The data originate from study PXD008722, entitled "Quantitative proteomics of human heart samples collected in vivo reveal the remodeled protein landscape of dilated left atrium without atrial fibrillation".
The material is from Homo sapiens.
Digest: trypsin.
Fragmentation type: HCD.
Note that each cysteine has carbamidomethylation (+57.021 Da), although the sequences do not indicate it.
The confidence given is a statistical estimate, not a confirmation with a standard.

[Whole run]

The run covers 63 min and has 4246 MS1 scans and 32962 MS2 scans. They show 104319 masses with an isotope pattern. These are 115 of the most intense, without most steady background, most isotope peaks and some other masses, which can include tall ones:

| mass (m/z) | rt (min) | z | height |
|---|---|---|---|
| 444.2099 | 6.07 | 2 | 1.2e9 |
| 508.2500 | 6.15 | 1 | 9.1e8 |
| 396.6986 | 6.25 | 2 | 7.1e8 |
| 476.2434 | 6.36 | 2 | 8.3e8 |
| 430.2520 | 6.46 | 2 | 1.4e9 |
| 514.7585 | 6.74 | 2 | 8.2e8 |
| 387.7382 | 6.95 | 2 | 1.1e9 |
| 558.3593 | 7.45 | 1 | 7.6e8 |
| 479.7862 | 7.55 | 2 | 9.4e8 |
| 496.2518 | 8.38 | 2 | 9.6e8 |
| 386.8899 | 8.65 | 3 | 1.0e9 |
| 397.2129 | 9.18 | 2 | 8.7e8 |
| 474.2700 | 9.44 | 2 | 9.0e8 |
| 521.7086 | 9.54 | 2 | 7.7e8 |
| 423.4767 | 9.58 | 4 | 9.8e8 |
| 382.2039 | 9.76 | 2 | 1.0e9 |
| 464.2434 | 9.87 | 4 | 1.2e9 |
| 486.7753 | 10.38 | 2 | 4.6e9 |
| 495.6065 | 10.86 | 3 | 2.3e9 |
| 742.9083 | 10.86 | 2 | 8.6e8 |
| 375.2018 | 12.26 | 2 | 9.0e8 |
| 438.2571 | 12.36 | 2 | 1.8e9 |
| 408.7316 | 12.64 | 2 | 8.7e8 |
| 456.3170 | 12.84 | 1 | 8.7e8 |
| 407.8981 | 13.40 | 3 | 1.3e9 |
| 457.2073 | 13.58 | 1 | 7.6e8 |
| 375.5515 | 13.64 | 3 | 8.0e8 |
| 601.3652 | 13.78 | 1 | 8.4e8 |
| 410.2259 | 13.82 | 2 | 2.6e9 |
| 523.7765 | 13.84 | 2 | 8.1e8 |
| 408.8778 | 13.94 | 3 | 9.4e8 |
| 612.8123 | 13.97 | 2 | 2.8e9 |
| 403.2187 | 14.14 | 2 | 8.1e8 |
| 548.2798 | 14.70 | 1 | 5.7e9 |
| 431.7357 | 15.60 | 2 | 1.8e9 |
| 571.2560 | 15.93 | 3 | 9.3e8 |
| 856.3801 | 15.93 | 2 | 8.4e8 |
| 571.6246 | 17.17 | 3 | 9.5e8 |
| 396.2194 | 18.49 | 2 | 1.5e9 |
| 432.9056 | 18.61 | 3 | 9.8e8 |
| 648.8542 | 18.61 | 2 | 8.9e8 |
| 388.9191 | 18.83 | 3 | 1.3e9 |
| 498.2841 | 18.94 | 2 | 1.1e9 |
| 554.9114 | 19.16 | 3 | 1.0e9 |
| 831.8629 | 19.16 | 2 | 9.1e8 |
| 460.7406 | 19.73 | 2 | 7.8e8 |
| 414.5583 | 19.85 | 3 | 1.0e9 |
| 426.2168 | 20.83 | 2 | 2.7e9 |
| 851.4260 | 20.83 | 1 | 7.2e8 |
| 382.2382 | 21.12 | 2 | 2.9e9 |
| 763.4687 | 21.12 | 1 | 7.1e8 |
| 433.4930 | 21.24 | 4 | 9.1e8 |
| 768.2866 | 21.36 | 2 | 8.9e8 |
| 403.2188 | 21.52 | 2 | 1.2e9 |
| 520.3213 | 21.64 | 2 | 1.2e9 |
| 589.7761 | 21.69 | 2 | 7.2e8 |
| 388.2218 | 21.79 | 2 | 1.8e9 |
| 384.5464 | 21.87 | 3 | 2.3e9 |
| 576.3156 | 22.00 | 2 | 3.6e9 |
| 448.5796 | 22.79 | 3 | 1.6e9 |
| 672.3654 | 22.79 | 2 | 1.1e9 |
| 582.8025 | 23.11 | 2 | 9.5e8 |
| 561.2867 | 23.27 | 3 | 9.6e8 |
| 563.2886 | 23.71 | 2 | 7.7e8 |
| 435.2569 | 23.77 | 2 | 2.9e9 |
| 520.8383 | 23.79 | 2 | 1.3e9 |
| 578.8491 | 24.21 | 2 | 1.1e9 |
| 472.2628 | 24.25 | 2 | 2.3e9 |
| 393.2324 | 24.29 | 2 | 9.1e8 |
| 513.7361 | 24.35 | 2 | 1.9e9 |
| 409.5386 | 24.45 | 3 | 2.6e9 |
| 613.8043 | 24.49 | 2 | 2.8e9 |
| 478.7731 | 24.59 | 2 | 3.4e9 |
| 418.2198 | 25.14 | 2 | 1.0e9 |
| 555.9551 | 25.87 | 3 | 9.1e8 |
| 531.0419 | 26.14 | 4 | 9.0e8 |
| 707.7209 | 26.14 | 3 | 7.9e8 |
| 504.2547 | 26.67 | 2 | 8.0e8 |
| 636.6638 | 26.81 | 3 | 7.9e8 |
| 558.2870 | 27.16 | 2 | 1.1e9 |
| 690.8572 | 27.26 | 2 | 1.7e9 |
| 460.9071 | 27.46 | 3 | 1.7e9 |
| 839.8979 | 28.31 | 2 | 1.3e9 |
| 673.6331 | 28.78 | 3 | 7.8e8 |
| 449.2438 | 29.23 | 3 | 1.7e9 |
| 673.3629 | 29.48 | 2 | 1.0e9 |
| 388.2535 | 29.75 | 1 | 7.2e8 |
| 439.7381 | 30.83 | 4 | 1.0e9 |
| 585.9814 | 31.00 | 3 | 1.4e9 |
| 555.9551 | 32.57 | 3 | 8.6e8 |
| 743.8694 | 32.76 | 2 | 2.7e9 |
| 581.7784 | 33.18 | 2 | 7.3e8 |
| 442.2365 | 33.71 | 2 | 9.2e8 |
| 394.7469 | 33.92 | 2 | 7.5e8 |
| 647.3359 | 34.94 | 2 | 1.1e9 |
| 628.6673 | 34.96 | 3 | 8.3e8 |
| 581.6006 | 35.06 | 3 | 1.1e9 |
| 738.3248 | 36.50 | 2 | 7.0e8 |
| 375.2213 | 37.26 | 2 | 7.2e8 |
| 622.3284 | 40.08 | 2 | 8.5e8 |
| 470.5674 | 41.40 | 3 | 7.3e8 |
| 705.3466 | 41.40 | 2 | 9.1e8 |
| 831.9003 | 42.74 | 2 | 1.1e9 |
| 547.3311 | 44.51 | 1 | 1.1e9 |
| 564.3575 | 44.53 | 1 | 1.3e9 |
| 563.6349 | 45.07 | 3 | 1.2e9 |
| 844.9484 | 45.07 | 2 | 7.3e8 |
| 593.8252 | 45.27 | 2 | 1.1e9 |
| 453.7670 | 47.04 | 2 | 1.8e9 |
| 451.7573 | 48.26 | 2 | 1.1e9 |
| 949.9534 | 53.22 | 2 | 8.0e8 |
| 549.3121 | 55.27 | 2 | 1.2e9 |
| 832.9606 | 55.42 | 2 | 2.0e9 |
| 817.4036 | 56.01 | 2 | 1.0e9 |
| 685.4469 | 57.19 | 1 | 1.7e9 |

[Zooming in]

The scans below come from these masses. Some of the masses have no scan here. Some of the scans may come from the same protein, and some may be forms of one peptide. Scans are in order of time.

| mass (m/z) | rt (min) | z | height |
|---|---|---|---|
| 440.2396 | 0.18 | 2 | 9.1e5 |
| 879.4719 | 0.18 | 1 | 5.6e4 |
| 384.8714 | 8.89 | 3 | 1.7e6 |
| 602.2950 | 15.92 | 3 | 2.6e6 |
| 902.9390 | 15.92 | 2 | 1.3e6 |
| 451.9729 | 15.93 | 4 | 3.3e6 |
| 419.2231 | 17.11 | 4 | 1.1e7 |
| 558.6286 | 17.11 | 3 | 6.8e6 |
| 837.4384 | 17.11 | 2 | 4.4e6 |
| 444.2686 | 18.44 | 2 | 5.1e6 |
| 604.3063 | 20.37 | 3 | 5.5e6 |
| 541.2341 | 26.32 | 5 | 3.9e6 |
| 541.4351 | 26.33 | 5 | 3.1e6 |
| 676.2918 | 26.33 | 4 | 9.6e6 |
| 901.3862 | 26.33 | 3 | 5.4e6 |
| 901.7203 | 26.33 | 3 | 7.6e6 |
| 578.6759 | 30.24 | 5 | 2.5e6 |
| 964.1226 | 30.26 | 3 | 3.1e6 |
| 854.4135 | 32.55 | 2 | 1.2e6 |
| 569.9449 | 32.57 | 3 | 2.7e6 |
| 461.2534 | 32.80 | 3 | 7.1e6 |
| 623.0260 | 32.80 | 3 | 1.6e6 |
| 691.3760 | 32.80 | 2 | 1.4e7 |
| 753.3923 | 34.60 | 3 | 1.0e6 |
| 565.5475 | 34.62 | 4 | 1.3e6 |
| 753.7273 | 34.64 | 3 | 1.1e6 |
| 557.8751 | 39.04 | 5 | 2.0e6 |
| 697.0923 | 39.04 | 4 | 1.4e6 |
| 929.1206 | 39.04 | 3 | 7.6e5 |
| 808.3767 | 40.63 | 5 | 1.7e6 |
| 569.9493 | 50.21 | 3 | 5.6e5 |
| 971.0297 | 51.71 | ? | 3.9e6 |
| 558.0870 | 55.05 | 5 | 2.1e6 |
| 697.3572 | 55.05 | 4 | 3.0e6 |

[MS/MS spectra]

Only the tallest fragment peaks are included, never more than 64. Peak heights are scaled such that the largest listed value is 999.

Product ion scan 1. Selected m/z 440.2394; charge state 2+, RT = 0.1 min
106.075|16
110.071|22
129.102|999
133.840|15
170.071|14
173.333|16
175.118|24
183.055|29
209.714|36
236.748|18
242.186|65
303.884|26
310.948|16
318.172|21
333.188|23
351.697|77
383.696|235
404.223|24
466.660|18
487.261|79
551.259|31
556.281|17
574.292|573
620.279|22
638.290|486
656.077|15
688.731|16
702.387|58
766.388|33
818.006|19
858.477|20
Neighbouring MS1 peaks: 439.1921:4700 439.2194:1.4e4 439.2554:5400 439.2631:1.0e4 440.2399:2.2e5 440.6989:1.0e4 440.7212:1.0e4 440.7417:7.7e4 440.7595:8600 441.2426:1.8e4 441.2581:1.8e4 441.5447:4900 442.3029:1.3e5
Peak assignments: 175.12 = y1 +R, 333.19 = y3 +AS, 404.22 = y4 +A, 551.26 = y5 +M[+15.9949], 638.29 = y6 +S, 766.39 = y7 +K, 383.70 = y7^2, 242.19 = b2 +IK, 487.26 = y5-CH4SO, 574.29 = y6-CH4SO, 620.28 = y6-H2O, 702.39 = y7-CH4SO, 351.70 = y7-CH4SO^2
Suggested sequence: IKSM[+15.9949]AASR (99%)

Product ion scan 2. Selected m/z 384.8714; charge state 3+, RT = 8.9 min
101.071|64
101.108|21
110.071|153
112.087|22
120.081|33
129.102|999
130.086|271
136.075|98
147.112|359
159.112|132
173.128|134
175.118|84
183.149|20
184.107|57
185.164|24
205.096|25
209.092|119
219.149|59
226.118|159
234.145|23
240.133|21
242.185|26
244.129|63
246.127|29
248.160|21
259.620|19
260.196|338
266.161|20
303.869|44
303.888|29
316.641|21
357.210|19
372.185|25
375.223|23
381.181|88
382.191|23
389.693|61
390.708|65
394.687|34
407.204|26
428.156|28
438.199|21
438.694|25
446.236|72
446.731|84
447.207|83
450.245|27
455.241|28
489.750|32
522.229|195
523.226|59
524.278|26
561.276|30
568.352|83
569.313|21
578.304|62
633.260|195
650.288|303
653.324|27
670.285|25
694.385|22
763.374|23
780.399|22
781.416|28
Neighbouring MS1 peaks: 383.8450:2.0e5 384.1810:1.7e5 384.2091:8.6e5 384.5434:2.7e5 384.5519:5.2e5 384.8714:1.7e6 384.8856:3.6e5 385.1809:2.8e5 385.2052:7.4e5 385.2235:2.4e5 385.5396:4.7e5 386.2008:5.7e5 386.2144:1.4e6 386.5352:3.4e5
Peak assignments: 147.11 = y1 +K, 260.20 = y2 +L, 375.22 = y3 +D, 694.39 = y5 +YR, 781.42 = y6 +S, 455.24 = y7^2 +Q, 244.13 = b2 +DK, 372.19 = b3 +Q, 389.69 = b6^2 +SYR, 447.21 = b7^2 +D, 129.10 = y1-H2O, 130.09 = y1-NH3, 242.19 = y2-H2O, 357.21 = y3-H2O, 446.24 = y7-H2O^2, 446.73 = y7-NH3^2, 226.12 = b2-H2O, 381.18 = b6-NH3^2, 438.20 = b7-H2O^2, 438.69 = b7-NH3^2, 407.20 = internal SYR, 522.23 = internal SYRD, 101.07 = imm(Q), 101.11 = imm(K), 112.09 = imm(R-NH3), 136.08 = imm(Y)
Suggested sequence: DKQSYRDLK (99%)

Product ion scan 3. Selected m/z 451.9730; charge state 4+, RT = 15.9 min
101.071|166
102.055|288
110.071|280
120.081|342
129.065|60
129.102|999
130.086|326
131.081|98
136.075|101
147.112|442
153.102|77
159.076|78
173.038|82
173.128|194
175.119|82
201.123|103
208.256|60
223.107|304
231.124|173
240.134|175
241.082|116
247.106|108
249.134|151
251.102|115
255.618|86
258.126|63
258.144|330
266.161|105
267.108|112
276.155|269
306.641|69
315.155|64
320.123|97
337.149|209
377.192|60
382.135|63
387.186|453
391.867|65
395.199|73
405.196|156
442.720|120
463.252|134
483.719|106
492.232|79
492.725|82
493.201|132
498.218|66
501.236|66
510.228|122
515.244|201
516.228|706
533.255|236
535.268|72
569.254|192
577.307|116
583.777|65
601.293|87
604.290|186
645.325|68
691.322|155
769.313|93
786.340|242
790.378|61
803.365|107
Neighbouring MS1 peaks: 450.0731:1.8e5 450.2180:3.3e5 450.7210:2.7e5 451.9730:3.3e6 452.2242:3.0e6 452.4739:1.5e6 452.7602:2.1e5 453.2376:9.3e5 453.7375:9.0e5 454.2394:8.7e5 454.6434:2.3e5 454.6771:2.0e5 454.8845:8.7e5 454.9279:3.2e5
Peak assignments: 147.11 = y1 +K, 276.16 = y2 +E, 405.20 = y3 +E, 533.26 = y4 +Q, 604.29 = y5 +A, 691.32 = y6 +S, 266.16 = b2 +KH, 395.20 = b3 +E, 510.23 = b4 +D, 255.62 = b4^2, 786.34 = b6 +FE, 501.24 = b8^2 +KS, 601.29 = b10^2 +LS, 129.10 = y1-H2O, 130.09 = y1-NH3, 258.14 = y2-H2O, 387.19 = y3-H2O, 515.24 = y4-H2O, 516.23 = y4-NH3, 258.13 = y4-H2O^2, 249.13 = b2-NH3, 377.19 = b3-H2O, 493.20 = b4-NH3, 247.11 = b4-NH3^2, 769.31 = b6-NH3, 492.23 = b8-H2O^2, 492.73 = b8-NH3^2, 131.08 = internal SA-CO, 159.08 = internal SA, 173.13 = internal SL-CO, 201.12 = internal SL, 267.11 = internal HE, 382.14 = internal HED, 101.07 = imm(Q), 102.06 = imm(E), 110.07 = imm(H), 120.08 = imm(F)
Suggested sequence: KHEDFEKSLSAQEEK (99%)

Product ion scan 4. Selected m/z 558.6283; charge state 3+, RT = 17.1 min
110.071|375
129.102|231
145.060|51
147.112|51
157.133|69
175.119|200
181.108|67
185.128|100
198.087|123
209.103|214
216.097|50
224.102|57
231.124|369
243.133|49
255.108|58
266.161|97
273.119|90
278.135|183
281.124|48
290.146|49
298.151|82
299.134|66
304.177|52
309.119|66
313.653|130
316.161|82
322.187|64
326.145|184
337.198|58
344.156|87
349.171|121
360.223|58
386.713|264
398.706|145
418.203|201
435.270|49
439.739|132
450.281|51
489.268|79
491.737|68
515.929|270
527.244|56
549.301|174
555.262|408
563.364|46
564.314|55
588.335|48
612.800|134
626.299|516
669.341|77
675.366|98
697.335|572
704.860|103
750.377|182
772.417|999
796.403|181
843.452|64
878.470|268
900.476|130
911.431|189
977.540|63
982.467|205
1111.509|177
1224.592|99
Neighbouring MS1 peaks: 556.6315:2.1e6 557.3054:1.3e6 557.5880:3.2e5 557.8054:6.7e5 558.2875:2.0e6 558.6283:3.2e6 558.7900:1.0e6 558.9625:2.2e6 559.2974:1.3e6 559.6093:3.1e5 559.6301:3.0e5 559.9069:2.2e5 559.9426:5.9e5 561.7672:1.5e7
Peak assignments: 175.12 = y1 +R, 290.15 = y2 +D, 418.20 = y3 +Q, 555.26 = y4 +H, 278.14 = y4^2, 626.30 = y5 +A, 313.65 = y5^2, 697.34 = y6 +A, 349.17 = y6^2, 796.40 = y7 +V, 398.71 = y7^2, 911.43 = y8 +D, 982.47 = y9 +A, 491.74 = y9^2, 1111.51 = y10 +E, 1224.59 = y11 +L, 612.80 = y11^2, 669.34 = y12^2 +L, 704.86 = y13^2 +A, 515.93 = y14^3 +H, 266.16 = b2 +KH, 337.20 = b3 +A, 450.28 = b4 +L, 563.36 = b5 +L, 878.47 = b8 +EAD, 439.74 = b8^2, 977.54 = b9 +V, 489.27 = b9^2, 750.38 = b14^2, 273.12 = y2-NH3, 157.13 = internal AL-CO, 181.11 = internal HA-CO, 185.13 = internal AL, 209.10 = internal HA, 243.13 = internal LE, 322.19 = internal HAL, 435.27 = internal HALL, 110.07 = imm(H)
Suggested sequence: KHALLEADVAAHQDR (99%)

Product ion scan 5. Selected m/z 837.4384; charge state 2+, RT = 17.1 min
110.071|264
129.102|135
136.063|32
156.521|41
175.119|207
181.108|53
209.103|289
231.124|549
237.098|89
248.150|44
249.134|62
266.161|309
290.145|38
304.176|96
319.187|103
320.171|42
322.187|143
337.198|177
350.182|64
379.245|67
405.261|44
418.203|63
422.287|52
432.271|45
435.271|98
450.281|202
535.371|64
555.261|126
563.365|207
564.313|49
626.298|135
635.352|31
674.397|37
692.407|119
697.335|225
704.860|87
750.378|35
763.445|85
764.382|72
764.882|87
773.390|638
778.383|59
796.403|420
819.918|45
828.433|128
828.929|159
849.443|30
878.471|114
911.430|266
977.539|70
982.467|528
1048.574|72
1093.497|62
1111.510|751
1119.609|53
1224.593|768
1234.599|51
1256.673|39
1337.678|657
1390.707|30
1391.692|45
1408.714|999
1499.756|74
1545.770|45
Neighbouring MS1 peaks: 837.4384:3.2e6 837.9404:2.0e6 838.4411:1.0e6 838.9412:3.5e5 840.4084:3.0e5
The same neutral mass as scan 4, at another charge and at about the same time. The peaks in common include scan 4's y5, y6, y7, y8, y9, y10, y11 and y13^2.
Peak assignments: 175.12 = y1 +R, 290.15 = y2 +D, 418.20 = y3 +Q, 555.26 = y4 +H, 626.30 = y5 +A, 697.34 = y6 +A, 796.40 = y7 +V, 911.43 = y8 +D, 982.47 = y9 +A, 1111.51 = y10 +E, 1224.59 = y11 +L, 1337.68 = y12 +L, 1408.71 = y13 +A, 704.86 = y13^2, 1545.77 = y14 +H, 773.39 = y14^2, 266.16 = b2 +KH, 337.20 = b3 +A, 450.28 = b4 +L, 563.37 = b5 +L, 692.41 = b6 +E, 763.45 = b7 +A, 878.47 = b8 +D, 977.54 = b9 +V, 1048.57 = b10 +A, 1119.61 = b11 +A, 1256.67 = b12 +H, 1499.76 = b14 +QD, 750.38 = b14^2, 1093.50 = y10-H2O, 1390.71 = y13-H2O, 1391.69 = y13-NH3, 764.38 = y14-H2O^2, 764.88 = y14-NH3^2, 248.15 = b2-H2O, 249.13 = b2-NH3, 319.19 = b3-H2O, 320.17 = b3-NH3, 432.27 = b4-H2O, 674.40 = b6-H2O, 422.29 = a4, 535.37 = a5, 828.43 = parent-H2O^2, 828.93 = parent-NH3^2, 181.11 = internal HA-CO, 209.10 = internal HA, 322.19 = internal HAL, 435.27 = internal HALL, 110.07 = imm(H)
Suggested sequence: KHALLEADVAAHQDR (99%)

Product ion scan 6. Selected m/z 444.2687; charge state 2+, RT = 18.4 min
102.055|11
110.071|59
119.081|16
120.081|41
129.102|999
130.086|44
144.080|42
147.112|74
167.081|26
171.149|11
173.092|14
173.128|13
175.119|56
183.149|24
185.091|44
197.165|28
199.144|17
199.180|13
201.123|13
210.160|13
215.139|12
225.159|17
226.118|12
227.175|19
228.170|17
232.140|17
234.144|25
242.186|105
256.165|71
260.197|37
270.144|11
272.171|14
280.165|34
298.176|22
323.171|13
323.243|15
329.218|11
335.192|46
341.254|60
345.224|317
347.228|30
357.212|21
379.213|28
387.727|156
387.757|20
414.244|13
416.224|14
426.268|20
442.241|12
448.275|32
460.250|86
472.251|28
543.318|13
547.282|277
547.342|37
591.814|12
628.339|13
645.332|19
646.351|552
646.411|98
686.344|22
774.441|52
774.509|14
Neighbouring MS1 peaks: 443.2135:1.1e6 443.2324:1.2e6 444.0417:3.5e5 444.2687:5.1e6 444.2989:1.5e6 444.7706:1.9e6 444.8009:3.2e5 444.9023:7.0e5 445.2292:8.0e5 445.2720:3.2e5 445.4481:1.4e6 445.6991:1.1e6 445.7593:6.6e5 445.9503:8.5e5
Peak assignments: 175.12 = y1 +R, 232.14 = y2 +G, 345.22 = y3 +L, 646.35 = y6 +AET, 242.19 = b2 +KL, 543.32 = b5 +AET, 357.21 = b7^2 +LG, 628.34 = y6-H2O, 225.16 = b2-NH3, 102.06 = imm(E)
Suggested sequence: KLAETLGR (25%)

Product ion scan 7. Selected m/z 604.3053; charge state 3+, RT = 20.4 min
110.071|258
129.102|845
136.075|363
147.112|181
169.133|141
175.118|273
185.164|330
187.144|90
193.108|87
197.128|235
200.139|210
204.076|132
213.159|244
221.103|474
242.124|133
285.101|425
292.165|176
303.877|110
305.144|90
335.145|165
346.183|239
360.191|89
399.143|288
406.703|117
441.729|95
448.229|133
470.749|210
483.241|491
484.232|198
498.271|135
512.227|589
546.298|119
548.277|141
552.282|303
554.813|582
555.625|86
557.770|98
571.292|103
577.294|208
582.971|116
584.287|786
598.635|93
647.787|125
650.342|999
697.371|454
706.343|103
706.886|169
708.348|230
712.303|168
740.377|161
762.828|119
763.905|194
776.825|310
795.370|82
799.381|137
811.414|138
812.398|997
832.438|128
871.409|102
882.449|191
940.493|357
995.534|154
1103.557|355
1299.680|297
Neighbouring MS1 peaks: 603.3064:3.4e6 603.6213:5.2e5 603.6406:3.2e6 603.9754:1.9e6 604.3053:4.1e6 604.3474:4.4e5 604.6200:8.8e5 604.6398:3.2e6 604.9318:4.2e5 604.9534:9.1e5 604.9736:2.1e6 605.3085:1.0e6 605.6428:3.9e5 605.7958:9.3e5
Peak assignments: 175.12 = y1 +R, 346.18 = y3 +GN, 483.24 = y4 +H, 242.12 = y4^2, 584.29 = y5 +T, 697.37 = y6 +I, 812.40 = y7 +D, 406.70 = y7^2, 940.49 = y8 +K, 470.75 = y8^2, 1103.56 = y9 +Y, 552.28 = y9^2, 1299.68 = y11 +PV, 650.34 = y11^2, 706.89 = y12^2 +I, 763.91 = y13^2 +N, 832.44 = y14^2 +H, 285.10 = b2 +M[+15.9949]H, 399.14 = b3 +N, 512.23 = b4 +I, 305.14 = b5^2 +P, 708.35 = b6 +V, 871.41 = b7 +Y, 557.77 = b9^2 +KD, 795.37 = y7-NH3, 221.10 = b2-CH4SO, 335.15 = b3-CH4SO, 448.23 = b4-CH4SO, 484.23 = a4, 582.97 = parent-CH4SO^3, 169.13 = internal PV-CO, 197.13 = internal PV, 292.17 = internal YK, 360.19 = internal PVY, 110.07 = imm(H), 136.08 = imm(Y)
Suggested sequence: M[+15.9949]HNIPVYKDITHGNR (99%)

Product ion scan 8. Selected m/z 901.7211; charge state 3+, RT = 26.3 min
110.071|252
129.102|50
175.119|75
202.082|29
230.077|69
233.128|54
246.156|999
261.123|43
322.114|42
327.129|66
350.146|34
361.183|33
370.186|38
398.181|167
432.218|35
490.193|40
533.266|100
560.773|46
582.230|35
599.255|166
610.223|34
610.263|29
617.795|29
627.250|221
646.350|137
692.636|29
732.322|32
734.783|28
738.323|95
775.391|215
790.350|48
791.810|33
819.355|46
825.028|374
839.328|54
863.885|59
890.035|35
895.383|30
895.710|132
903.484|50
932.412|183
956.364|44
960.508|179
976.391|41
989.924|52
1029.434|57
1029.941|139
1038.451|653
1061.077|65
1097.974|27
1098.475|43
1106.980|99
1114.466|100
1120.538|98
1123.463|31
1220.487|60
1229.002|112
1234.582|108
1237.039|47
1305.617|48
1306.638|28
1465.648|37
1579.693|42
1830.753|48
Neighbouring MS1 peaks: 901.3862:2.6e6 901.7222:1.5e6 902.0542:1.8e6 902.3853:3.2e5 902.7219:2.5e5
Peak assignments: 175.12 = y1 +R, 246.16 = y2 +A, 361.18 = y3 +D, 432.22 = y4 +A, 533.27 = y5 +T, 646.35 = y6 +L, 775.39 = y7 +E, 903.48 = y8 +K, 960.51 = y9 +G, 1120.54 = y10 +C, 560.77 = y10^2, 1234.58 = y11 +N, 617.80 = y11^2, 1305.62 = y12 +A, 1465.65 = y13 +C, 1579.69 = y14 +N, 790.35 = y14^2, 863.89 = y15^2 +F, 932.41 = y16^2 +H, 989.92 = y17^2 +D, 1038.45 = y18^2 +P, 1106.98 = y19^2 +H, 1237.04 = y21^2 +PY, 825.03 = y21^3, 230.08 = b2 +ND, 327.13 = b3 +P, 490.19 = b4 +Y, 627.25 = b5 +H, 839.33 = b7 +PD, 976.39 = b8 +H, 1123.46 = b9 +F, 734.78 = b12^2 +NCA, 791.81 = b13^2 +N, 1229.00 = b21^2, 1029.94 = y18-NH3^2, 1097.97 = y19-H2O^2, 1098.48 = y19-NH3^2, 610.22 = b5-NH3, 202.08 = a2, 599.26 = a5, 895.38 = parent-H2O^3, 895.71 = parent-NH3^3, 233.13 = internal PY-CO, 261.12 = internal PY, 350.15 = internal HPD, 398.18 = internal PYH, 610.26 = internal PYHPD, 110.07 = imm(H)
Suggested sequence: NDPYHPDHFNCANCGKELTADAR isolated at M+1 (99%)

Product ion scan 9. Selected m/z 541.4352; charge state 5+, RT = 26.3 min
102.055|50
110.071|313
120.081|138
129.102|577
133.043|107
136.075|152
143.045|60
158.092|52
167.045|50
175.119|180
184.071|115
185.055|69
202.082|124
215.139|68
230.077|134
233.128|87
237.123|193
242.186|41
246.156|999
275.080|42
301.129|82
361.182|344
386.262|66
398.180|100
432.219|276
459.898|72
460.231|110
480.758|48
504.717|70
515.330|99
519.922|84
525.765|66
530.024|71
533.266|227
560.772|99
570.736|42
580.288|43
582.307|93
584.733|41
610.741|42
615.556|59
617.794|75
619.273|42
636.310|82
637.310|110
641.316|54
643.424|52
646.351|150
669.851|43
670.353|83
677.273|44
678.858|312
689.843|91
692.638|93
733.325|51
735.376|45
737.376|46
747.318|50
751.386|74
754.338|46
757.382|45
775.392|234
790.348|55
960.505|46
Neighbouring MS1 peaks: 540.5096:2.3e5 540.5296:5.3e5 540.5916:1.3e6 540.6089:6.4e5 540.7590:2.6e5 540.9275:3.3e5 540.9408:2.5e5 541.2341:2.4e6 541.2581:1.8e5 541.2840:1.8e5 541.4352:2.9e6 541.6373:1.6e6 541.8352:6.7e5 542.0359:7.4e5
Peak assignments: 175.12 = y1 +R, 246.16 = y2 +A, 361.18 = y3 +D, 432.22 = y4 +A, 533.27 = y5 +T, 646.35 = y6 +L, 775.39 = y7 +E, 960.51 = y9 +GK, 480.76 = y9^2, 560.77 = y10^2 +C, 617.79 = y11^2 +N, 733.33 = y13^2 +CA, 790.35 = y14^2 +N, 692.64 = y18^3, 230.08 = b2 +ND, 158.09 = y1-NH3, 757.38 = y7-H2O, 610.74 = b10-NH3^2, 202.08 = a2, 215.14 = internal LT, 275.08 = internal NC, 301.13 = internal YH, 398.18 = internal PYH, 747.32 = internal PYHPDH, 102.06 = imm(E), 110.07 = imm(H), 120.08 = imm(F), 133.04 = imm(C(cam)), 136.08 = imm(Y)
Suggested sequence: NDPYHPDHFNCANCGKELTADAR isolated at M+1 (99%)

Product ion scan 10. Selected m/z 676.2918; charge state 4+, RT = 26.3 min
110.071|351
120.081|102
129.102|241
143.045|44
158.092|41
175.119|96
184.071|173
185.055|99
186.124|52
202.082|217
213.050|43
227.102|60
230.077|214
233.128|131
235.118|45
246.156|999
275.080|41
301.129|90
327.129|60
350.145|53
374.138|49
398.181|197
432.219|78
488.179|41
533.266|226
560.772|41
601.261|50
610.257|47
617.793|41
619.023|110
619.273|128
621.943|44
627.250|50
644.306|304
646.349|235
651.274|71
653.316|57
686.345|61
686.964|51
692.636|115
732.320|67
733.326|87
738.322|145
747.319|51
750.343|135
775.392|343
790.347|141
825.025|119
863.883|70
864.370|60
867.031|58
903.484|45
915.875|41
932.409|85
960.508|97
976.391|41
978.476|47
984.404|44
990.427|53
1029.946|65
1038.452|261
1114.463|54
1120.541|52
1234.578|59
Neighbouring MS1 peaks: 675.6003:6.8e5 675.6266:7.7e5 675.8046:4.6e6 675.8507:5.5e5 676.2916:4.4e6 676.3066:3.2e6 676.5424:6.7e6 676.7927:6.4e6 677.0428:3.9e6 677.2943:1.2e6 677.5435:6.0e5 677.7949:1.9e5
Peak assignments: 175.12 = y1 +R, 246.16 = y2 +A, 432.22 = y4 +AD, 533.27 = y5 +T, 646.35 = y6 +L, 775.39 = y7 +E, 903.48 = y8 +K, 960.51 = y9 +G, 1120.54 = y10 +C, 560.77 = y10^2, 1234.58 = y11 +N, 617.79 = y11^2, 653.32 = y12^2 +A, 733.33 = y13^2 +C, 790.35 = y14^2 +N, 863.88 = y15^2 +F, 932.41 = y16^2 +H, 621.94 = y16^3, 1038.45 = y18^2 +PD, 692.64 = y18^3, 738.32 = y19^3 +H, 825.03 = y21^3 +PY, 619.02 = y21^4, 230.08 = b2 +ND, 327.13 = b3 +P, 627.25 = b5 +YH, 976.39 = b8 +PDH, 158.09 = y1-NH3, 644.31 = y12-H2O^2, 1029.95 = y18-NH3^2, 213.05 = b2-NH3, 202.08 = a2, 186.12 = internal GK, 235.12 = internal HP, 275.08 = internal NC, 301.13 = internal YH, 350.15 = internal HPD, 398.18 = internal PYH, 610.26 = internal PYHPD, 747.32 = internal PYHPDH, 110.07 = imm(H), 120.08 = imm(F), 619.27 = y21^4 13C
Suggested sequence: NDPYHPDHFNCANCGKELTADAR (99%)

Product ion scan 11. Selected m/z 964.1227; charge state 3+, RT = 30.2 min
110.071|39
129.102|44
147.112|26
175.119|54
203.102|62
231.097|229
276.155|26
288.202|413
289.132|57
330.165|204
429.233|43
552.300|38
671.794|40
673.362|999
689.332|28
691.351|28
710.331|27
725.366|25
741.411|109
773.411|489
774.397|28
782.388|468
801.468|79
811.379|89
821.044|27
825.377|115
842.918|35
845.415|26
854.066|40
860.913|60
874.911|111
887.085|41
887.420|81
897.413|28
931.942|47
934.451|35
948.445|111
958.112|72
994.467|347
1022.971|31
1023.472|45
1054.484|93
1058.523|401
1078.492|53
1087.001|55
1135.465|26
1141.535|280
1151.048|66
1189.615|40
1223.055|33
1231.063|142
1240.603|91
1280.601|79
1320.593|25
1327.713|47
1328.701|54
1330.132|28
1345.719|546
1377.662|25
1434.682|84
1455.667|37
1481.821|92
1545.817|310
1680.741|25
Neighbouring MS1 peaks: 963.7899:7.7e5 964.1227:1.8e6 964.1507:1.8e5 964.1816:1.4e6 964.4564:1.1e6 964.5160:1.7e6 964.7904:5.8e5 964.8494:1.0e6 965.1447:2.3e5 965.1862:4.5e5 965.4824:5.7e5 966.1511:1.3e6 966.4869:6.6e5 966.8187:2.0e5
Peak assignments: 175.12 = y1 +R, 725.37 = y7, 782.39 = y8 +G, 897.41 = y9 +D, 994.47 = y10 +P, 1141.54 = y11 +F, 1240.60 = y12 +V, 1377.66 = y13 +H, 689.33 = y13^2, 1434.68 = y14 +G, 842.92 = y16^2 +HL, 1022.97 = y19^2 +CEA, 1087.00 = y20^2 +Q, 1151.05 = y21^2 +K, 1231.06 = y22^2 +C, 1280.60 = y23^2 +V, 854.07 = y23^3, 1330.13 = y24^2 +V, 887.09 = y24^3, 231.10 = b2 +TE, 330.17 = b3 +V, 429.23 = b4 +V, 845.42 = b7 +CKQ, 671.79 = b11^2, 1455.67 = b12 +L, 825.38 = b14^2 +GH, 874.91 = b15^2 +V, 948.45 = b16^2 +F, 1054.48 = b18^2 +PD, 934.45 = y18-NH3^2, 1078.49 = y20-NH3^2, 203.10 = a2, 958.11 = parent-NH3^3, 289.13 = internal CK, 110.07 = imm(H), 887.42 = y24^3 13C, 1023.47 = y19^2 13C
Suggested sequence: TEVVCKQCEAHLGHVFPDGPGPNGQR isolated at M+1 (99%)

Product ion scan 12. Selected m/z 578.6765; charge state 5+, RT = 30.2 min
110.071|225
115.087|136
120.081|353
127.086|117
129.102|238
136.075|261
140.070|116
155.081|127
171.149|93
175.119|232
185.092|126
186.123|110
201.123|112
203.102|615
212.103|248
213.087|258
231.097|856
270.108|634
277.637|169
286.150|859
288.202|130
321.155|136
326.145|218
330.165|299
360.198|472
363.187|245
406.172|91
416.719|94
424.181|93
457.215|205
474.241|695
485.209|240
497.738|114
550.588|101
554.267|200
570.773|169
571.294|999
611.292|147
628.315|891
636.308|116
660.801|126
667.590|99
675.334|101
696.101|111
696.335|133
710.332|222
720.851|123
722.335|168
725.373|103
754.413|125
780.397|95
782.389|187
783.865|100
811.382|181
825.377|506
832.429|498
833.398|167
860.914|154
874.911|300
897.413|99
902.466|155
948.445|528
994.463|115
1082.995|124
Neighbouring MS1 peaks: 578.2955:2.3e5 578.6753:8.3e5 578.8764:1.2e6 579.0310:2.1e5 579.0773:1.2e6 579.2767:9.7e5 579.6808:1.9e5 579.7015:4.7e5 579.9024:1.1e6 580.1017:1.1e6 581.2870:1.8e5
Peak assignments: 175.12 = y1 +R, 360.20 = y3 +GQ, 474.24 = y4 +N, 571.29 = y5 +P, 286.15 = y5^2, 628.32 = y6 +G, 725.37 = y7 +P, 363.19 = y7^2, 782.39 = y8 +G, 897.41 = y9 +D, 994.46 = y10 +P, 497.74 = y10^2, 231.10 = b2 +TE, 330.17 = b3 +V, 825.38 = b14^2, 550.59 = b14^3, 874.91 = b15^2 +V, 948.45 = b16^2 +F, 1083.00 = b19^2 +PDG, 722.34 = b19^3, 457.22 = y4-NH3, 554.27 = y5-NH3, 277.64 = y5-NH3^2, 611.29 = y6-NH3, 213.09 = b2-H2O, 203.10 = a2, 127.09 = internal GP-CO, 155.08 = internal GP, 212.10 = internal PN, 270.11 = internal PDG, 326.15 = internal GPNG, 424.18 = internal PDGPG, 110.07 = imm(H), 120.08 = imm(F)
Suggested sequence: TEVVCKQCEAHLGHVFPDGPGPNGQR (99%)

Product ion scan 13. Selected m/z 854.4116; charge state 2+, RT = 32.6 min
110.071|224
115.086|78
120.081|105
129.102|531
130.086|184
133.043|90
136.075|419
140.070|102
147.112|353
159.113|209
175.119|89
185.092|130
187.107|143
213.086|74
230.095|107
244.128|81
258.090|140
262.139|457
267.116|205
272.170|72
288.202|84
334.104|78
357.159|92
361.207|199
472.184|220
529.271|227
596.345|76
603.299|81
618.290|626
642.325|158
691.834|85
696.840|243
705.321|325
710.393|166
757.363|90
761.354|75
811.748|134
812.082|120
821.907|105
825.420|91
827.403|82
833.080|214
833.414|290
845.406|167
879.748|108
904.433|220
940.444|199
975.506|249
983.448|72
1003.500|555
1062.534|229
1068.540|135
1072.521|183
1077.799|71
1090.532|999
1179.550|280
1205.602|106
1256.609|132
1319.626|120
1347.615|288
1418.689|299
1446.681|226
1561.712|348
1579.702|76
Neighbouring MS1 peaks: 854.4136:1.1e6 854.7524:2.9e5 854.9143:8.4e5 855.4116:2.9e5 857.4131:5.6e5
Peak assignments: 147.11 = y1 +K, 262.14 = y2 +D, 361.21 = y3 +V, 618.29 = y5 +PC, 705.32 = y6 +S, 1179.55 = y10, 696.84 = y12^2 +GR, 761.35 = y13^2 +E, 187.11 = b2 +SV, 529.27 = b5 +EGR, 757.36 = b7 +PM, 904.43 = b8 +F, 1003.50 = b9 +V, 1090.53 = b10 +S, 1347.62 = b12 +PC, 1446.68 = b13 +V, 1561.71 = b14 +D, 129.10 = y1-H2O, 130.09 = y1-NH3, 244.13 = y2-H2O, 1072.52 = b10-H2O, 159.11 = a2, 975.51 = a9, 1062.53 = a10, 1319.63 = a12, 1418.69 = a13, 845.41 = parent-H2O^2, 185.09 = internal SP, 230.10 = internal PC-CO, 258.09 = internal PC, 357.16 = internal PCV, 472.18 = internal PCVD, 120.08 = imm(F), 133.04 = imm(C(cam))
Suggested sequence: SVEGRPMFVSPCVDK (99%)

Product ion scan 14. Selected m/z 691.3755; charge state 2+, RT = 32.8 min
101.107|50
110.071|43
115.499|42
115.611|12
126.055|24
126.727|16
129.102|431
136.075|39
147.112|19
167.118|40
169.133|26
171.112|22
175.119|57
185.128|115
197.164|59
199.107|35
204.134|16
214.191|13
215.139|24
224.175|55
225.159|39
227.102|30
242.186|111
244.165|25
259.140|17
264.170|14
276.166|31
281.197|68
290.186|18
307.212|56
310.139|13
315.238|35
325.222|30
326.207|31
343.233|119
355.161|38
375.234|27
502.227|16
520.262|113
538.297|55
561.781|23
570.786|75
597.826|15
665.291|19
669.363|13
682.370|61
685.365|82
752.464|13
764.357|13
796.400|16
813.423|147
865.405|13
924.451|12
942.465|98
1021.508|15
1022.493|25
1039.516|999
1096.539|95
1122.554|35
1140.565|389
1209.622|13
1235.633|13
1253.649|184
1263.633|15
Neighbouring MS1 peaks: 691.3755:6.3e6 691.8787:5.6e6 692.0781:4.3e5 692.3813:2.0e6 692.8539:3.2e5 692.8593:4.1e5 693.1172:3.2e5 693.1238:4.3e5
Peak assignments: 175.12 = y1 +R, 276.17 = y2 +T, 375.23 = y3 +V, 538.30 = y4 +Y, 685.37 = y5 +F, 813.42 = y6 +Q, 942.47 = y7 +E, 1039.52 = y8 +P, 520.26 = y8^2, 1140.57 = y9 +T, 570.79 = y9^2, 1253.65 = y10 +L, 242.19 = b2 +KL, 343.23 = b3 +T, 259.14 = y2-NH3, 796.40 = y6-NH3, 924.45 = y7-H2O, 1021.51 = y8-H2O, 1022.49 = y8-NH3, 1122.55 = y9-H2O, 561.78 = y9-H2O^2, 1235.63 = y10-H2O, 224.18 = b2-H2O, 225.16 = b2-NH3, 325.22 = b3-H2O, 326.21 = b3-NH3, 101.11 = a1, 214.19 = a2, 315.24 = a3, 682.37 = parent-H2O^2, 171.11 = internal TP-CO, 199.11 = internal TP, 215.14 = internal LT, 227.10 = internal PE, 355.16 = internal PEQ, 502.23 = internal PEQF, 665.29 = internal PEQFY, 764.36 = internal PEQFYV, 136.08 = imm(Y)
Suggested sequence: KLTPEQFYVTR (99%)

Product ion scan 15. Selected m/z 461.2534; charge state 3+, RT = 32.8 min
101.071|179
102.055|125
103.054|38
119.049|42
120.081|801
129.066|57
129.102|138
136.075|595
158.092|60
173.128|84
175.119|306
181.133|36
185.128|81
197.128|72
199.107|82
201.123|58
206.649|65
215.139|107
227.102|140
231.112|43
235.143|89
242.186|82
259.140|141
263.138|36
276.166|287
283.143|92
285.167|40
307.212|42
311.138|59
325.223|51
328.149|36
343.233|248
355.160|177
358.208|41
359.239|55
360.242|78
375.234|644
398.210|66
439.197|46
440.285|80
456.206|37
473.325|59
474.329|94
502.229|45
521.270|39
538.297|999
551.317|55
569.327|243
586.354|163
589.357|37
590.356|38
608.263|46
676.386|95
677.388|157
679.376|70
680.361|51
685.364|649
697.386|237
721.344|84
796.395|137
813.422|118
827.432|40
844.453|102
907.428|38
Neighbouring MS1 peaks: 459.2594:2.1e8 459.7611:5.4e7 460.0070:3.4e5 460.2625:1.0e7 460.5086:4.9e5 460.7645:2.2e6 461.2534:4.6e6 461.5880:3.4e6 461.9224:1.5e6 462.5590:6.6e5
Same neutral mass as scan 14, at another charge and at about the same time. Recurring here: scan 14's b2, b3, y1, y2, y3, y4, y5 and y6.
Peak assignments: 175.12 = y1 +R, 276.17 = y2 +T, 375.23 = y3 +V, 538.30 = y4 +Y, 685.36 = y5 +F, 813.42 = y6 +Q, 242.19 = b2 +KL, 343.23 = b3 +T, 440.29 = b4 +P, 569.33 = b5 +E, 285.17 = b5^2, 697.39 = b6 +Q, 844.45 = b7 +F, 158.09 = y1-NH3, 259.14 = y2-NH3, 358.21 = y3-NH3, 521.27 = y4-NH3, 796.40 = y6-NH3, 398.21 = y6-H2O^2, 325.22 = b3-H2O, 551.32 = b5-H2O, 679.38 = b6-H2O, 680.36 = b6-NH3, 827.43 = b7-NH3, 173.13 = internal VT-CO, 197.13 = internal LT-H2O, 199.11 = internal TP, 201.12 = internal VT, 215.14 = internal LT, 227.10 = internal PE, 235.14 = internal YV-CO, 263.14 = internal YV, 283.14 = internal FY-CO, 311.14 = internal FY, 328.15 = internal TPE, 355.16 = internal PEQ, 439.20 = internal QFY, 456.21 = internal TPEQ, 502.23 = internal PEQF, 101.07 = imm(Q), 102.06 = imm(E), 120.08 = imm(F), 136.08 = imm(Y)
Suggested sequence: KLTPEQFYVTR (99%)

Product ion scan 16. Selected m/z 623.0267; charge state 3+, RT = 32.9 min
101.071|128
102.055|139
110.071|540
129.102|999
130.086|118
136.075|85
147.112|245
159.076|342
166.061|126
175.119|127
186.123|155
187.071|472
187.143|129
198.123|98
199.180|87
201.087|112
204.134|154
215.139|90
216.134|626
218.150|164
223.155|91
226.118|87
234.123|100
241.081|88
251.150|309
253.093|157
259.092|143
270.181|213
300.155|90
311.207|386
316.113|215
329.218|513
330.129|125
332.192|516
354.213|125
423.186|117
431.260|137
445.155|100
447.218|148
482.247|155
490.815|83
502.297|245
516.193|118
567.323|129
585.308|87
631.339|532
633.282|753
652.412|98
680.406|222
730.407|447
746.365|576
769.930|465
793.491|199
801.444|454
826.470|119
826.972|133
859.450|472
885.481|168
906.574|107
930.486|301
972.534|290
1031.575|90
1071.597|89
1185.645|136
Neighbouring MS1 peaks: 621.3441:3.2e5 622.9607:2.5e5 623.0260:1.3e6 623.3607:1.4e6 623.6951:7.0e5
Peak assignments: 147.11 = y1 +K, 204.13 = y2 +G, 332.19 = y4 +GA, 447.22 = y5 +D, 633.28 = y7 +GE, 746.37 = y8 +L, 859.45 = y9 +L, 972.53 = y10 +L, 1071.60 = y11 +V, 1185.65 = y12 +N, 769.93 = y16^2, 826.47 = y17^2 +L, 216.13 = b2 +SK, 329.22 = b3 +L, 129.10 = y1-H2O, 130.09 = y1-NH3, 186.12 = y2-H2O, 198.12 = b2-H2O, 311.21 = b3-H2O, 226.12 = internal PAG, 300.16 = internal LGE, 354.21 = internal PAGK, 567.32 = internal PAGKNV, 102.06 = imm(E), 826.97 = y17^2 13C
Suggested sequence: SKLPAGKNVLLLGEDGAGK (99%)

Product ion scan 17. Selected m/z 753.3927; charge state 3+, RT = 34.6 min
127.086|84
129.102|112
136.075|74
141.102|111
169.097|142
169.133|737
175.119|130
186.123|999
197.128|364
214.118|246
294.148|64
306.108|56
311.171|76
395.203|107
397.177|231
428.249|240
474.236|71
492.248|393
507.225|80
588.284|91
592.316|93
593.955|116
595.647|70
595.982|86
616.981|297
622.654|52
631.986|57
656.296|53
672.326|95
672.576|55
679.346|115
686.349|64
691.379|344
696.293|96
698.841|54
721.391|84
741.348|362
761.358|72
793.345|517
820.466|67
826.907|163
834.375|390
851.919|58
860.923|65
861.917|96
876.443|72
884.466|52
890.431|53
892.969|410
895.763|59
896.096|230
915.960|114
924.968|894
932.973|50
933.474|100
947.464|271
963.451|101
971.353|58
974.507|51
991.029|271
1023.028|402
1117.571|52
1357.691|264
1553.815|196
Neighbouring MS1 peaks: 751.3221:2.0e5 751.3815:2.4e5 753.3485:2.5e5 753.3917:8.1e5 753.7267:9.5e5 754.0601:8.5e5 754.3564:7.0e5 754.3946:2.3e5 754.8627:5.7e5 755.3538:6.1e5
Peak assignments: 294.15 = y2 +M[+15.9949]K, 492.25 = y4 +PT, 826.91 = y13^2, 876.44 = y14^2 +V, 924.97 = y15^2 +P, 974.51 = y16^2 +V, 1023.03 = y17^2 +P, 214.12 = b2 +NV, 311.17 = b3 +P, 129.10 = y1-H2O, 428.25 = y4-CH4SO, 474.24 = y4-H2O, 892.97 = y15-CH4SO^2, 915.96 = y15-H2O^2, 991.03 = y17-CH4SO^2, 186.12 = a2, 136.08 = imm(Y)
Suggested sequence: NVPVPVYCRPLVEKDPTM[+15.9949]K (90%)

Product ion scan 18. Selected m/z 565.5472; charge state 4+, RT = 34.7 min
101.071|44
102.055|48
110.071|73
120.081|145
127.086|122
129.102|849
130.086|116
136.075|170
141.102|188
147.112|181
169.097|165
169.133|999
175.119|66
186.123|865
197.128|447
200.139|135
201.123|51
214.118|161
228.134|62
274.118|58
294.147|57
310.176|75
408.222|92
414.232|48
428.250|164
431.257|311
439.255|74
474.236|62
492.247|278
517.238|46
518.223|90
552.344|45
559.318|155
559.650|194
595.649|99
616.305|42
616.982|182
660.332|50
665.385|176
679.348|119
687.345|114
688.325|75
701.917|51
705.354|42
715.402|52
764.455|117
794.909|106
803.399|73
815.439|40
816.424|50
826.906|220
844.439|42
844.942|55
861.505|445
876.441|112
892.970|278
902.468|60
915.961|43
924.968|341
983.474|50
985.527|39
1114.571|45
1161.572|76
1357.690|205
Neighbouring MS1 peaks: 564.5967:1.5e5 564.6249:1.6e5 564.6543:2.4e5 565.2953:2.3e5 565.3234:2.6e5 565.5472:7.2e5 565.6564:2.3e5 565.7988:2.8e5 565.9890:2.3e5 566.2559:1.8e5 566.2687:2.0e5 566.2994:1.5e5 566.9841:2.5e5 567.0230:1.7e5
Peak assignments: 147.11 = y1 +K, 294.15 = y2 +M[+15.9949], 492.25 = y4 +PT, 826.91 = y13^2, 876.44 = y14^2 +V, 924.97 = y15^2 +P, 616.98 = y15^3, 214.12 = b2 +NV, 129.10 = y1-H2O, 130.09 = y1-NH3, 428.25 = y4-CH4SO, 474.24 = y4-H2O, 794.91 = y13-CH4SO^2, 844.44 = y14-CH4SO^2, 892.97 = y15-CH4SO^2, 915.96 = y15-H2O^2, 186.12 = a2, 439.26 = internal PLVE, 102.06 = imm(E), 136.08 = imm(Y), 844.94 = y14-CH4SO^2 13C
Suggested sequence: NVPVPVYCRPLVEKDPTM[+15.9949]K isolated at M+1 (90%)

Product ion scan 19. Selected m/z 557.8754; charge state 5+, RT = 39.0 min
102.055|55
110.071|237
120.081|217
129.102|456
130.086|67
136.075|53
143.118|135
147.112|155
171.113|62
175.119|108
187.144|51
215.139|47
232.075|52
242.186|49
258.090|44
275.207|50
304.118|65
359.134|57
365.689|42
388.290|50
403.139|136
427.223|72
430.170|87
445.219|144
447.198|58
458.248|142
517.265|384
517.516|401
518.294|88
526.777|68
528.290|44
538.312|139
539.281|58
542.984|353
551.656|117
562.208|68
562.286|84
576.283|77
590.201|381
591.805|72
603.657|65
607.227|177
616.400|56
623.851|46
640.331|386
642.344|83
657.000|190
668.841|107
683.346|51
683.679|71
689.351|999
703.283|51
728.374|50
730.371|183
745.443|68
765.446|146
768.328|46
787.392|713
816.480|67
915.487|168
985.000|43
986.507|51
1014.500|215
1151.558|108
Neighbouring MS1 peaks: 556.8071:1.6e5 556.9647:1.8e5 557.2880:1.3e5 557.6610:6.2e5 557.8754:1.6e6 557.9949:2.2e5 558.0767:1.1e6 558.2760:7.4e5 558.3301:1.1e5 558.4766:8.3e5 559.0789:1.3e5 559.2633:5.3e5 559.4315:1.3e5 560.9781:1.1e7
Peak assignments: 175.12 = y1 +R, 518.29 = y4 +ETL, 730.37 = y6 +PD, 365.69 = y6^2, 787.39 = y7 +G, 915.49 = y8 +K, 458.25 = y8^2, 526.78 = y9^2 +H, 603.66 = y16^3, 985.00 = y17^2 +C, 657.00 = y17^3, 689.35 = y18^3 +P, 232.08 = b2 +AC, 403.14 = b4 +GN, 607.23 = b6 +FG, 590.20 = b6-NH3, 703.28 = b7-NH3, 143.12 = internal GI-CO, 171.11 = internal GI, 187.14 = internal TL-CO, 215.14 = internal TL, 258.09 = internal PC, 102.06 = imm(E), 110.07 = imm(H), 120.08 = imm(F)
Suggested sequence: ACGNFGIPCELRVTSAHKGPDETLR (99%)

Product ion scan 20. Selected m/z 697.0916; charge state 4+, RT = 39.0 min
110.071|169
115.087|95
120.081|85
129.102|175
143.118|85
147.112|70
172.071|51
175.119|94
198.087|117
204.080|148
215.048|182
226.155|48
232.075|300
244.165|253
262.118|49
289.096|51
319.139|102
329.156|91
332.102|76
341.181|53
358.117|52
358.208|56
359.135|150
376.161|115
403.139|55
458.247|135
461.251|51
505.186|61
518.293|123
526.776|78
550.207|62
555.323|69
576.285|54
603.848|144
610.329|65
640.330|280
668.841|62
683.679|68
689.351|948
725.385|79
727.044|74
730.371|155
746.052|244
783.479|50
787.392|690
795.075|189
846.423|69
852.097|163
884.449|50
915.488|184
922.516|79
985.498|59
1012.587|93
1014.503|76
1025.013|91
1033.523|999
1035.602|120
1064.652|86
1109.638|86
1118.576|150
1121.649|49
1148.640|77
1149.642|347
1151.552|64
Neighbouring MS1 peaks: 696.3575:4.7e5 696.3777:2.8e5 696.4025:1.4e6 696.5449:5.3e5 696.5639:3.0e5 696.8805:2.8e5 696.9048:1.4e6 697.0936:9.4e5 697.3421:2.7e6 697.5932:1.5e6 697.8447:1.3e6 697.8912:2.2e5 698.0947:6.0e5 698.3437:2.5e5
Same neutral mass as scan 19, at another charge and at about the same time. The peaks in common include scan 19's y1, y4, y6, y7, y8, y8^2, y9^2 and y18^3.
Peak assignments: 175.12 = y1 +R, 518.29 = y4 +ETL, 730.37 = y6 +PD, 787.39 = y7 +G, 915.49 = y8 +K, 458.25 = y8^2, 526.78 = y9^2 +H, 1033.52 = y18^2, 689.35 = y18^3, 727.04 = y19^3 +I, 1118.58 = y20^2 +G, 746.05 = y20^3, 795.08 = y21^3 +F, 852.10 = y23^3 +GN, 232.08 = b2 +AC, 289.10 = b3 +G, 403.14 = b4 +N, 550.21 = b5 +F, 1025.01 = y18-NH3^2, 204.08 = a2, 172.07 = internal GN, 262.12 = internal NF, 319.14 = internal GNF, 332.10 = internal CGN, 376.16 = internal GNFG, 110.07 = imm(H), 120.08 = imm(F)
Suggested sequence: ACGNFGIPCELRVTSAHKGPDETLR (99%)
Likely interfering peptide: GRDPALPTLLNPK, charge 2, m/z 696.40; its peaks: 147.11 = y1, 244.17 = y2, 329.16 = b3, 358.21 = y3, 610.33 = b6, 1148.64 = b11

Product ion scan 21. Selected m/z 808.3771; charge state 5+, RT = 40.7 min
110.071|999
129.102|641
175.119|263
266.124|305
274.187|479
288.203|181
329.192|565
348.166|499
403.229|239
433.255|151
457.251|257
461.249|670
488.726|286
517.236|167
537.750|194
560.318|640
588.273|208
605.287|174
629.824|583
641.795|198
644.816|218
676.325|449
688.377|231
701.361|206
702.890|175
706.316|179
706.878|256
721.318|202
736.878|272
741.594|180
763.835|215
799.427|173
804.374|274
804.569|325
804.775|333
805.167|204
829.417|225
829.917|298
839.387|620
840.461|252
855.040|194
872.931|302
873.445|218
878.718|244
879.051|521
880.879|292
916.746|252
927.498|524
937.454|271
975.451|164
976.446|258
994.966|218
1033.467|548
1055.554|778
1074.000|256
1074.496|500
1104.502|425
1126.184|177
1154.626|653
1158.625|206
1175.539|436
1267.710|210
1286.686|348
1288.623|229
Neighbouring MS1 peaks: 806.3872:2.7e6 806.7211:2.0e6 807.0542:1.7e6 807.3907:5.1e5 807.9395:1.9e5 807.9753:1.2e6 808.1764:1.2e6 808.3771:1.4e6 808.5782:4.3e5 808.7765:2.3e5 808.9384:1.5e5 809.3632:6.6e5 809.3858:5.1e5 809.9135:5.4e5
Peak assignments: 175.12 = y1 +R, 274.19 = y2 +V, 403.23 = y3 +E, 605.29 = y5 +SD, 676.33 = y6 +A, 839.39 = y7 +Y, 976.45 = y8 +H, 488.73 = y8^2, 1033.47 = y9 +G, 517.24 = y9^2, 1104.50 = y10 +A, 1175.54 = y11 +A, 588.27 = y11^2, 1288.62 = y12 +L, 644.82 = y12^2, 701.36 = y13^2 +L, 736.88 = y14^2 +A, 829.42 = y16^2 +GQ, 872.93 = y17^2 +S, 937.45 = y18^2 +E, 994.97 = y19^2 +D, 1074.00 = y21^2 +SA, 266.12 = b2 +HQ, 1074.50 = b9, 537.75 = b9^2, 641.80 = b11^2 +AH, 706.32 = b12^2 +E, 763.84 = b13^2 +D, 880.88 = b15^2 +SF, 721.32 = b19^3, 855.04 = b23^3, 878.72 = b24^3 +A, 804.37 = parent-NH3^5, 110.07 = imm(H), 804.57 = parent-NH3^5 13C, 804.78 = parent-NH3^5 13C2, 829.92 = y16^2 13C, 879.05 = b24^3 13C
Suggested sequence: HQEHKGEIDAHEDSFKSADESGQALLAAGHYASDEVR isolated at M+3 (99%)

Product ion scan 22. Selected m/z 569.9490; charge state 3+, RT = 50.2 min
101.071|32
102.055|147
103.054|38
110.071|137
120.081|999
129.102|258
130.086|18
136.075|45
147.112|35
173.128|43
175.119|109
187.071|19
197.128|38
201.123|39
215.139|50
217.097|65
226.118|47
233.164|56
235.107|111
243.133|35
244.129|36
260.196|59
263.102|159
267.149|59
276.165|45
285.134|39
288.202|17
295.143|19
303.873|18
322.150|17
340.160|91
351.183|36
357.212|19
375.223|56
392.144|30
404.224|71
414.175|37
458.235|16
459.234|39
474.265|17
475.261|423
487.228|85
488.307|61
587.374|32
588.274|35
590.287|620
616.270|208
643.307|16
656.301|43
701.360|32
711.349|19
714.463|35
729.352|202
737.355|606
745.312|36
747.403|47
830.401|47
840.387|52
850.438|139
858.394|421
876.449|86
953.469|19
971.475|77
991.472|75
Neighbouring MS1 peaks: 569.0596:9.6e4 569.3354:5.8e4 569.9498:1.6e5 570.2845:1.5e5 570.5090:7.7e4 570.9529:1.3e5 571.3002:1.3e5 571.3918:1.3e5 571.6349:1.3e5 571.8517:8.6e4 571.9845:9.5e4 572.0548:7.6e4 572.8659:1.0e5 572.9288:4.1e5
Peak assignments: 175.12 = y1 +R, 276.17 = y2 +T, 404.22 = y3 +Q, 475.26 = y4 +A, 590.29 = y5 +D, 737.36 = y6 +F, 850.44 = y7 +I, 340.16 = b3 +TTH, 487.23 = b4 +F, 616.27 = b5 +E, 729.35 = b6 +I, 858.39 = b7 +E, 971.48 = b8 +I, 458.24 = y4-NH3, 322.15 = b3-H2O, 711.35 = b6-H2O, 840.39 = b7-H2O, 953.47 = b8-H2O, 459.23 = a4, 588.27 = a5, 701.36 = a6, 830.40 = a7, 187.07 = internal DA, 215.14 = internal EI-CO, 235.11 = internal FD-CO, 243.13 = internal EI, 263.10 = internal FD, 285.13 = internal HF, 414.18 = internal HFE, 101.07 = imm(Q), 102.06 = imm(E), 110.07 = imm(H), 120.08 = imm(F)
Suggested sequence: TTHFEIEIFDAQTR (99%)

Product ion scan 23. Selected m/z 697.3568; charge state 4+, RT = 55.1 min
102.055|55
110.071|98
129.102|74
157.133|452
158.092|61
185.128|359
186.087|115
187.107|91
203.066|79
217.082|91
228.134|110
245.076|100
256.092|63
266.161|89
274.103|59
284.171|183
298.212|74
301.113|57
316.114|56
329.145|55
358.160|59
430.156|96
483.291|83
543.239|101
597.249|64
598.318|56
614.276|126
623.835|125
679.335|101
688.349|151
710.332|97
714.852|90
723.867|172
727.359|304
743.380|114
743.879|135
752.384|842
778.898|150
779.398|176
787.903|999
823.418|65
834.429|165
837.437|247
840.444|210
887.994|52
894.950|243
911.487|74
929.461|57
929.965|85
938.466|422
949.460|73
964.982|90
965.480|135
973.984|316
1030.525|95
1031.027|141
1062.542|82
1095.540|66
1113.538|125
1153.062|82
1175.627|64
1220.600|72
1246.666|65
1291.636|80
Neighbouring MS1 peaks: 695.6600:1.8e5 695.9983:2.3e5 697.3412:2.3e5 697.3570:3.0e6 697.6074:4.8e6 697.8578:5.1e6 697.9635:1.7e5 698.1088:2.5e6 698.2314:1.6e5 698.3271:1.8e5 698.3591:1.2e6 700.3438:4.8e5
Peak assignments: 284.17 = y2 +HK, 834.43 = y6, 949.46 = y7 +D, 1062.54 = y8 +L, 1175.63 = y9 +L, 1246.67 = y10 +A, 623.84 = y10^2, 688.35 = y11^2 +E, 723.87 = y12^2 +A, 752.38 = y13^2 +G, 787.90 = y14^2 +A, 837.44 = y15^2 +V, 894.95 = y16^2 +D, 938.47 = y17^2 +S, 973.98 = y18^2 +A, 1030.53 = y19^2 +L, 185.13 = b2 +AL, 298.21 = b3 +I, 483.29 = b5 +NA, 598.32 = b6 +D, 727.36 = b7 +E, 840.44 = b8 +L, 911.49 = b9 +A, 1113.54 = b11 +SD, 129.10 = y1-H2O, 266.16 = y2-H2O, 743.38 = y13-H2O^2, 743.88 = y13-NH3^2, 778.90 = y14-H2O^2, 929.46 = y17-H2O^2, 964.98 = y18-H2O^2, 965.48 = y18-NH3^2, 710.33 = b7-NH3, 823.42 = b8-NH3, 157.13 = a2, 158.09 = internal NA-CO, 186.09 = internal NA, 203.07 = internal SD, 217.08 = internal DE-CO, 228.13 = internal IN, 245.08 = internal DE, 256.09 = internal ASD-H2O, 274.10 = internal ASD, 301.11 = internal NAD, 316.11 = internal ADE, 329.15 = internal AGAE, 358.16 = internal DEL, 430.16 = internal NADE, 102.06 = imm(E), 110.07 = imm(H), 779.40 = y14-H2O^2 13C, 929.97 = y17-H2O^2 13C, 1031.03 = y19^2 13C
Suggested sequence: ALINADELASDVAGAEALLDRHQEHK (99%)

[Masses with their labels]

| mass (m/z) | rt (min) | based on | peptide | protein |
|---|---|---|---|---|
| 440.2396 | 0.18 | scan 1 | IKSM[+15.9949]AASR | SPTAN1 |
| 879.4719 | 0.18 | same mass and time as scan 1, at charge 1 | IKSM[+15.9949]AASR | SPTAN1 |
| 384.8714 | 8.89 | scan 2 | DKQSYRDLK | PAICS |
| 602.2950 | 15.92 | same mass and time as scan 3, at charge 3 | KHEDFEKSLSAQEEK | SPTAN1 |
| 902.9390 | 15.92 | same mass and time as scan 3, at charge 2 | KHEDFEKSLSAQEEK | SPTAN1 |
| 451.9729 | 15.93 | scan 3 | KHEDFEKSLSAQEEK | SPTAN1 |
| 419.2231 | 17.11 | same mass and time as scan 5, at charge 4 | KHALLEADVAAHQDR | SPTAN1 |
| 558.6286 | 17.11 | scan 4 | KHALLEADVAAHQDR | SPTAN1 |
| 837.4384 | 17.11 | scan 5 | KHALLEADVAAHQDR | SPTAN1 |
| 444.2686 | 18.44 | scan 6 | KLAETLGR (only a guess) | LIMS1, if the peptide is right |
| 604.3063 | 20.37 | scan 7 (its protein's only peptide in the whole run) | M[+15.9949]HNIPVYKDITHGNR | MRPL49 (rests on one peptide) |
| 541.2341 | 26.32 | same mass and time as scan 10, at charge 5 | NDPYHPDHFNCANCGKELTADAR | LIMS1 |
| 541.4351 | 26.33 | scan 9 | NDPYHPDHFNCANCGKELTADAR isolated at M+1 | LIMS1 |
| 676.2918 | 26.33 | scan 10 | NDPYHPDHFNCANCGKELTADAR | LIMS1 |
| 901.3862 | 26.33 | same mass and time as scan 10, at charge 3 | NDPYHPDHFNCANCGKELTADAR | LIMS1 |
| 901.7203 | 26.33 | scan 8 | NDPYHPDHFNCANCGKELTADAR isolated at M+1 | LIMS1 |
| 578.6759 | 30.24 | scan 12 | TEVVCKQCEAHLGHVFPDGPGPNGQR | MSRB2 |
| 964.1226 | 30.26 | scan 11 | TEVVCKQCEAHLGHVFPDGPGPNGQR isolated at M+1 | MSRB2 |
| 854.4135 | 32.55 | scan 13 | SVEGRPMFVSPCVDK | SART3 |
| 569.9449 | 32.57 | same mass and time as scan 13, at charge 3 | SVEGRPMFVSPCVDK | SART3 |
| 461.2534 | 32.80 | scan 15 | KLTPEQFYVTR | MSRB2 |
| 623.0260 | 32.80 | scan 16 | SKLPAGKNVLLLGEDGAGK | DYNC1LI1 |
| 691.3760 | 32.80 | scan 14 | KLTPEQFYVTR | MSRB2 |
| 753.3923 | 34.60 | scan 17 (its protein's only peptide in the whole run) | NVPVPVYCRPLVEKDPTM[+15.9949]K | MAPK8IP3 (rests on one peptide) |
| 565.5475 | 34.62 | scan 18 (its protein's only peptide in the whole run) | NVPVPVYCRPLVEKDPTM[+15.9949]K isolated at M+1 | MAPK8IP3 (rests on one peptide) |
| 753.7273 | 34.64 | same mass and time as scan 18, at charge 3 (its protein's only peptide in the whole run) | NVPVPVYCRPLVEKDPTM[+15.9949]K isolated at M+1 | MAPK8IP3 (rests on one peptide) |
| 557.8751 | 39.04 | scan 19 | ACGNFGIPCELRVTSAHKGPDETLR | PAICS |
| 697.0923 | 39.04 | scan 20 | ACGNFGIPCELRVTSAHKGPDETLR | PAICS |
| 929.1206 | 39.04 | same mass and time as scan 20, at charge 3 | ACGNFGIPCELRVTSAHKGPDETLR | PAICS |
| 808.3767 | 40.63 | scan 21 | HQEHKGEIDAHEDSFKSADESGQALLAAGHYASDEVR isolated at M+3 | SPTAN1 |
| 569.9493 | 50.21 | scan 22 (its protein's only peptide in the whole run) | TTHFEIEIFDAQTR | TECRL (rests on one peptide) |
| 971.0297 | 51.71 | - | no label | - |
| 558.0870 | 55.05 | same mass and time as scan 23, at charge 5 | ALINADELASDVAGAEALLDRHQEHK | SPTAN1 |
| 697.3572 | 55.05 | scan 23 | ALINADELASDVAGAEALLDRHQEHK | SPTAN1 |

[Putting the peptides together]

- Scans 1, 3, 4, 5, 21 and 23: 5 peptides of Spectrin alpha chain, non-erythrocytic 1 (SPTAN1, Q13813). These scans cover residues 382-439, 508-522, 719-733 and 1749-1756 of its 2472 residues.
- Scans 2, 19 and 20: 2 peptides of Bifunctional phosphoribosylaminoimidazole carboxylase/phosphoribosylaminoimidazole succinocarboxamide synthetase (PAICS, P22234). These scans cover residues 227-235 and 287-311 of its 425 residues.
- Scans 11, 12, 14 and 15: 2 peptides of Methionine-R-sulfoxide reductase B2, mitochondrial (MSRB2, Q9Y3D2). These scans cover residues 57-67 and 142-167 of its 182 residues.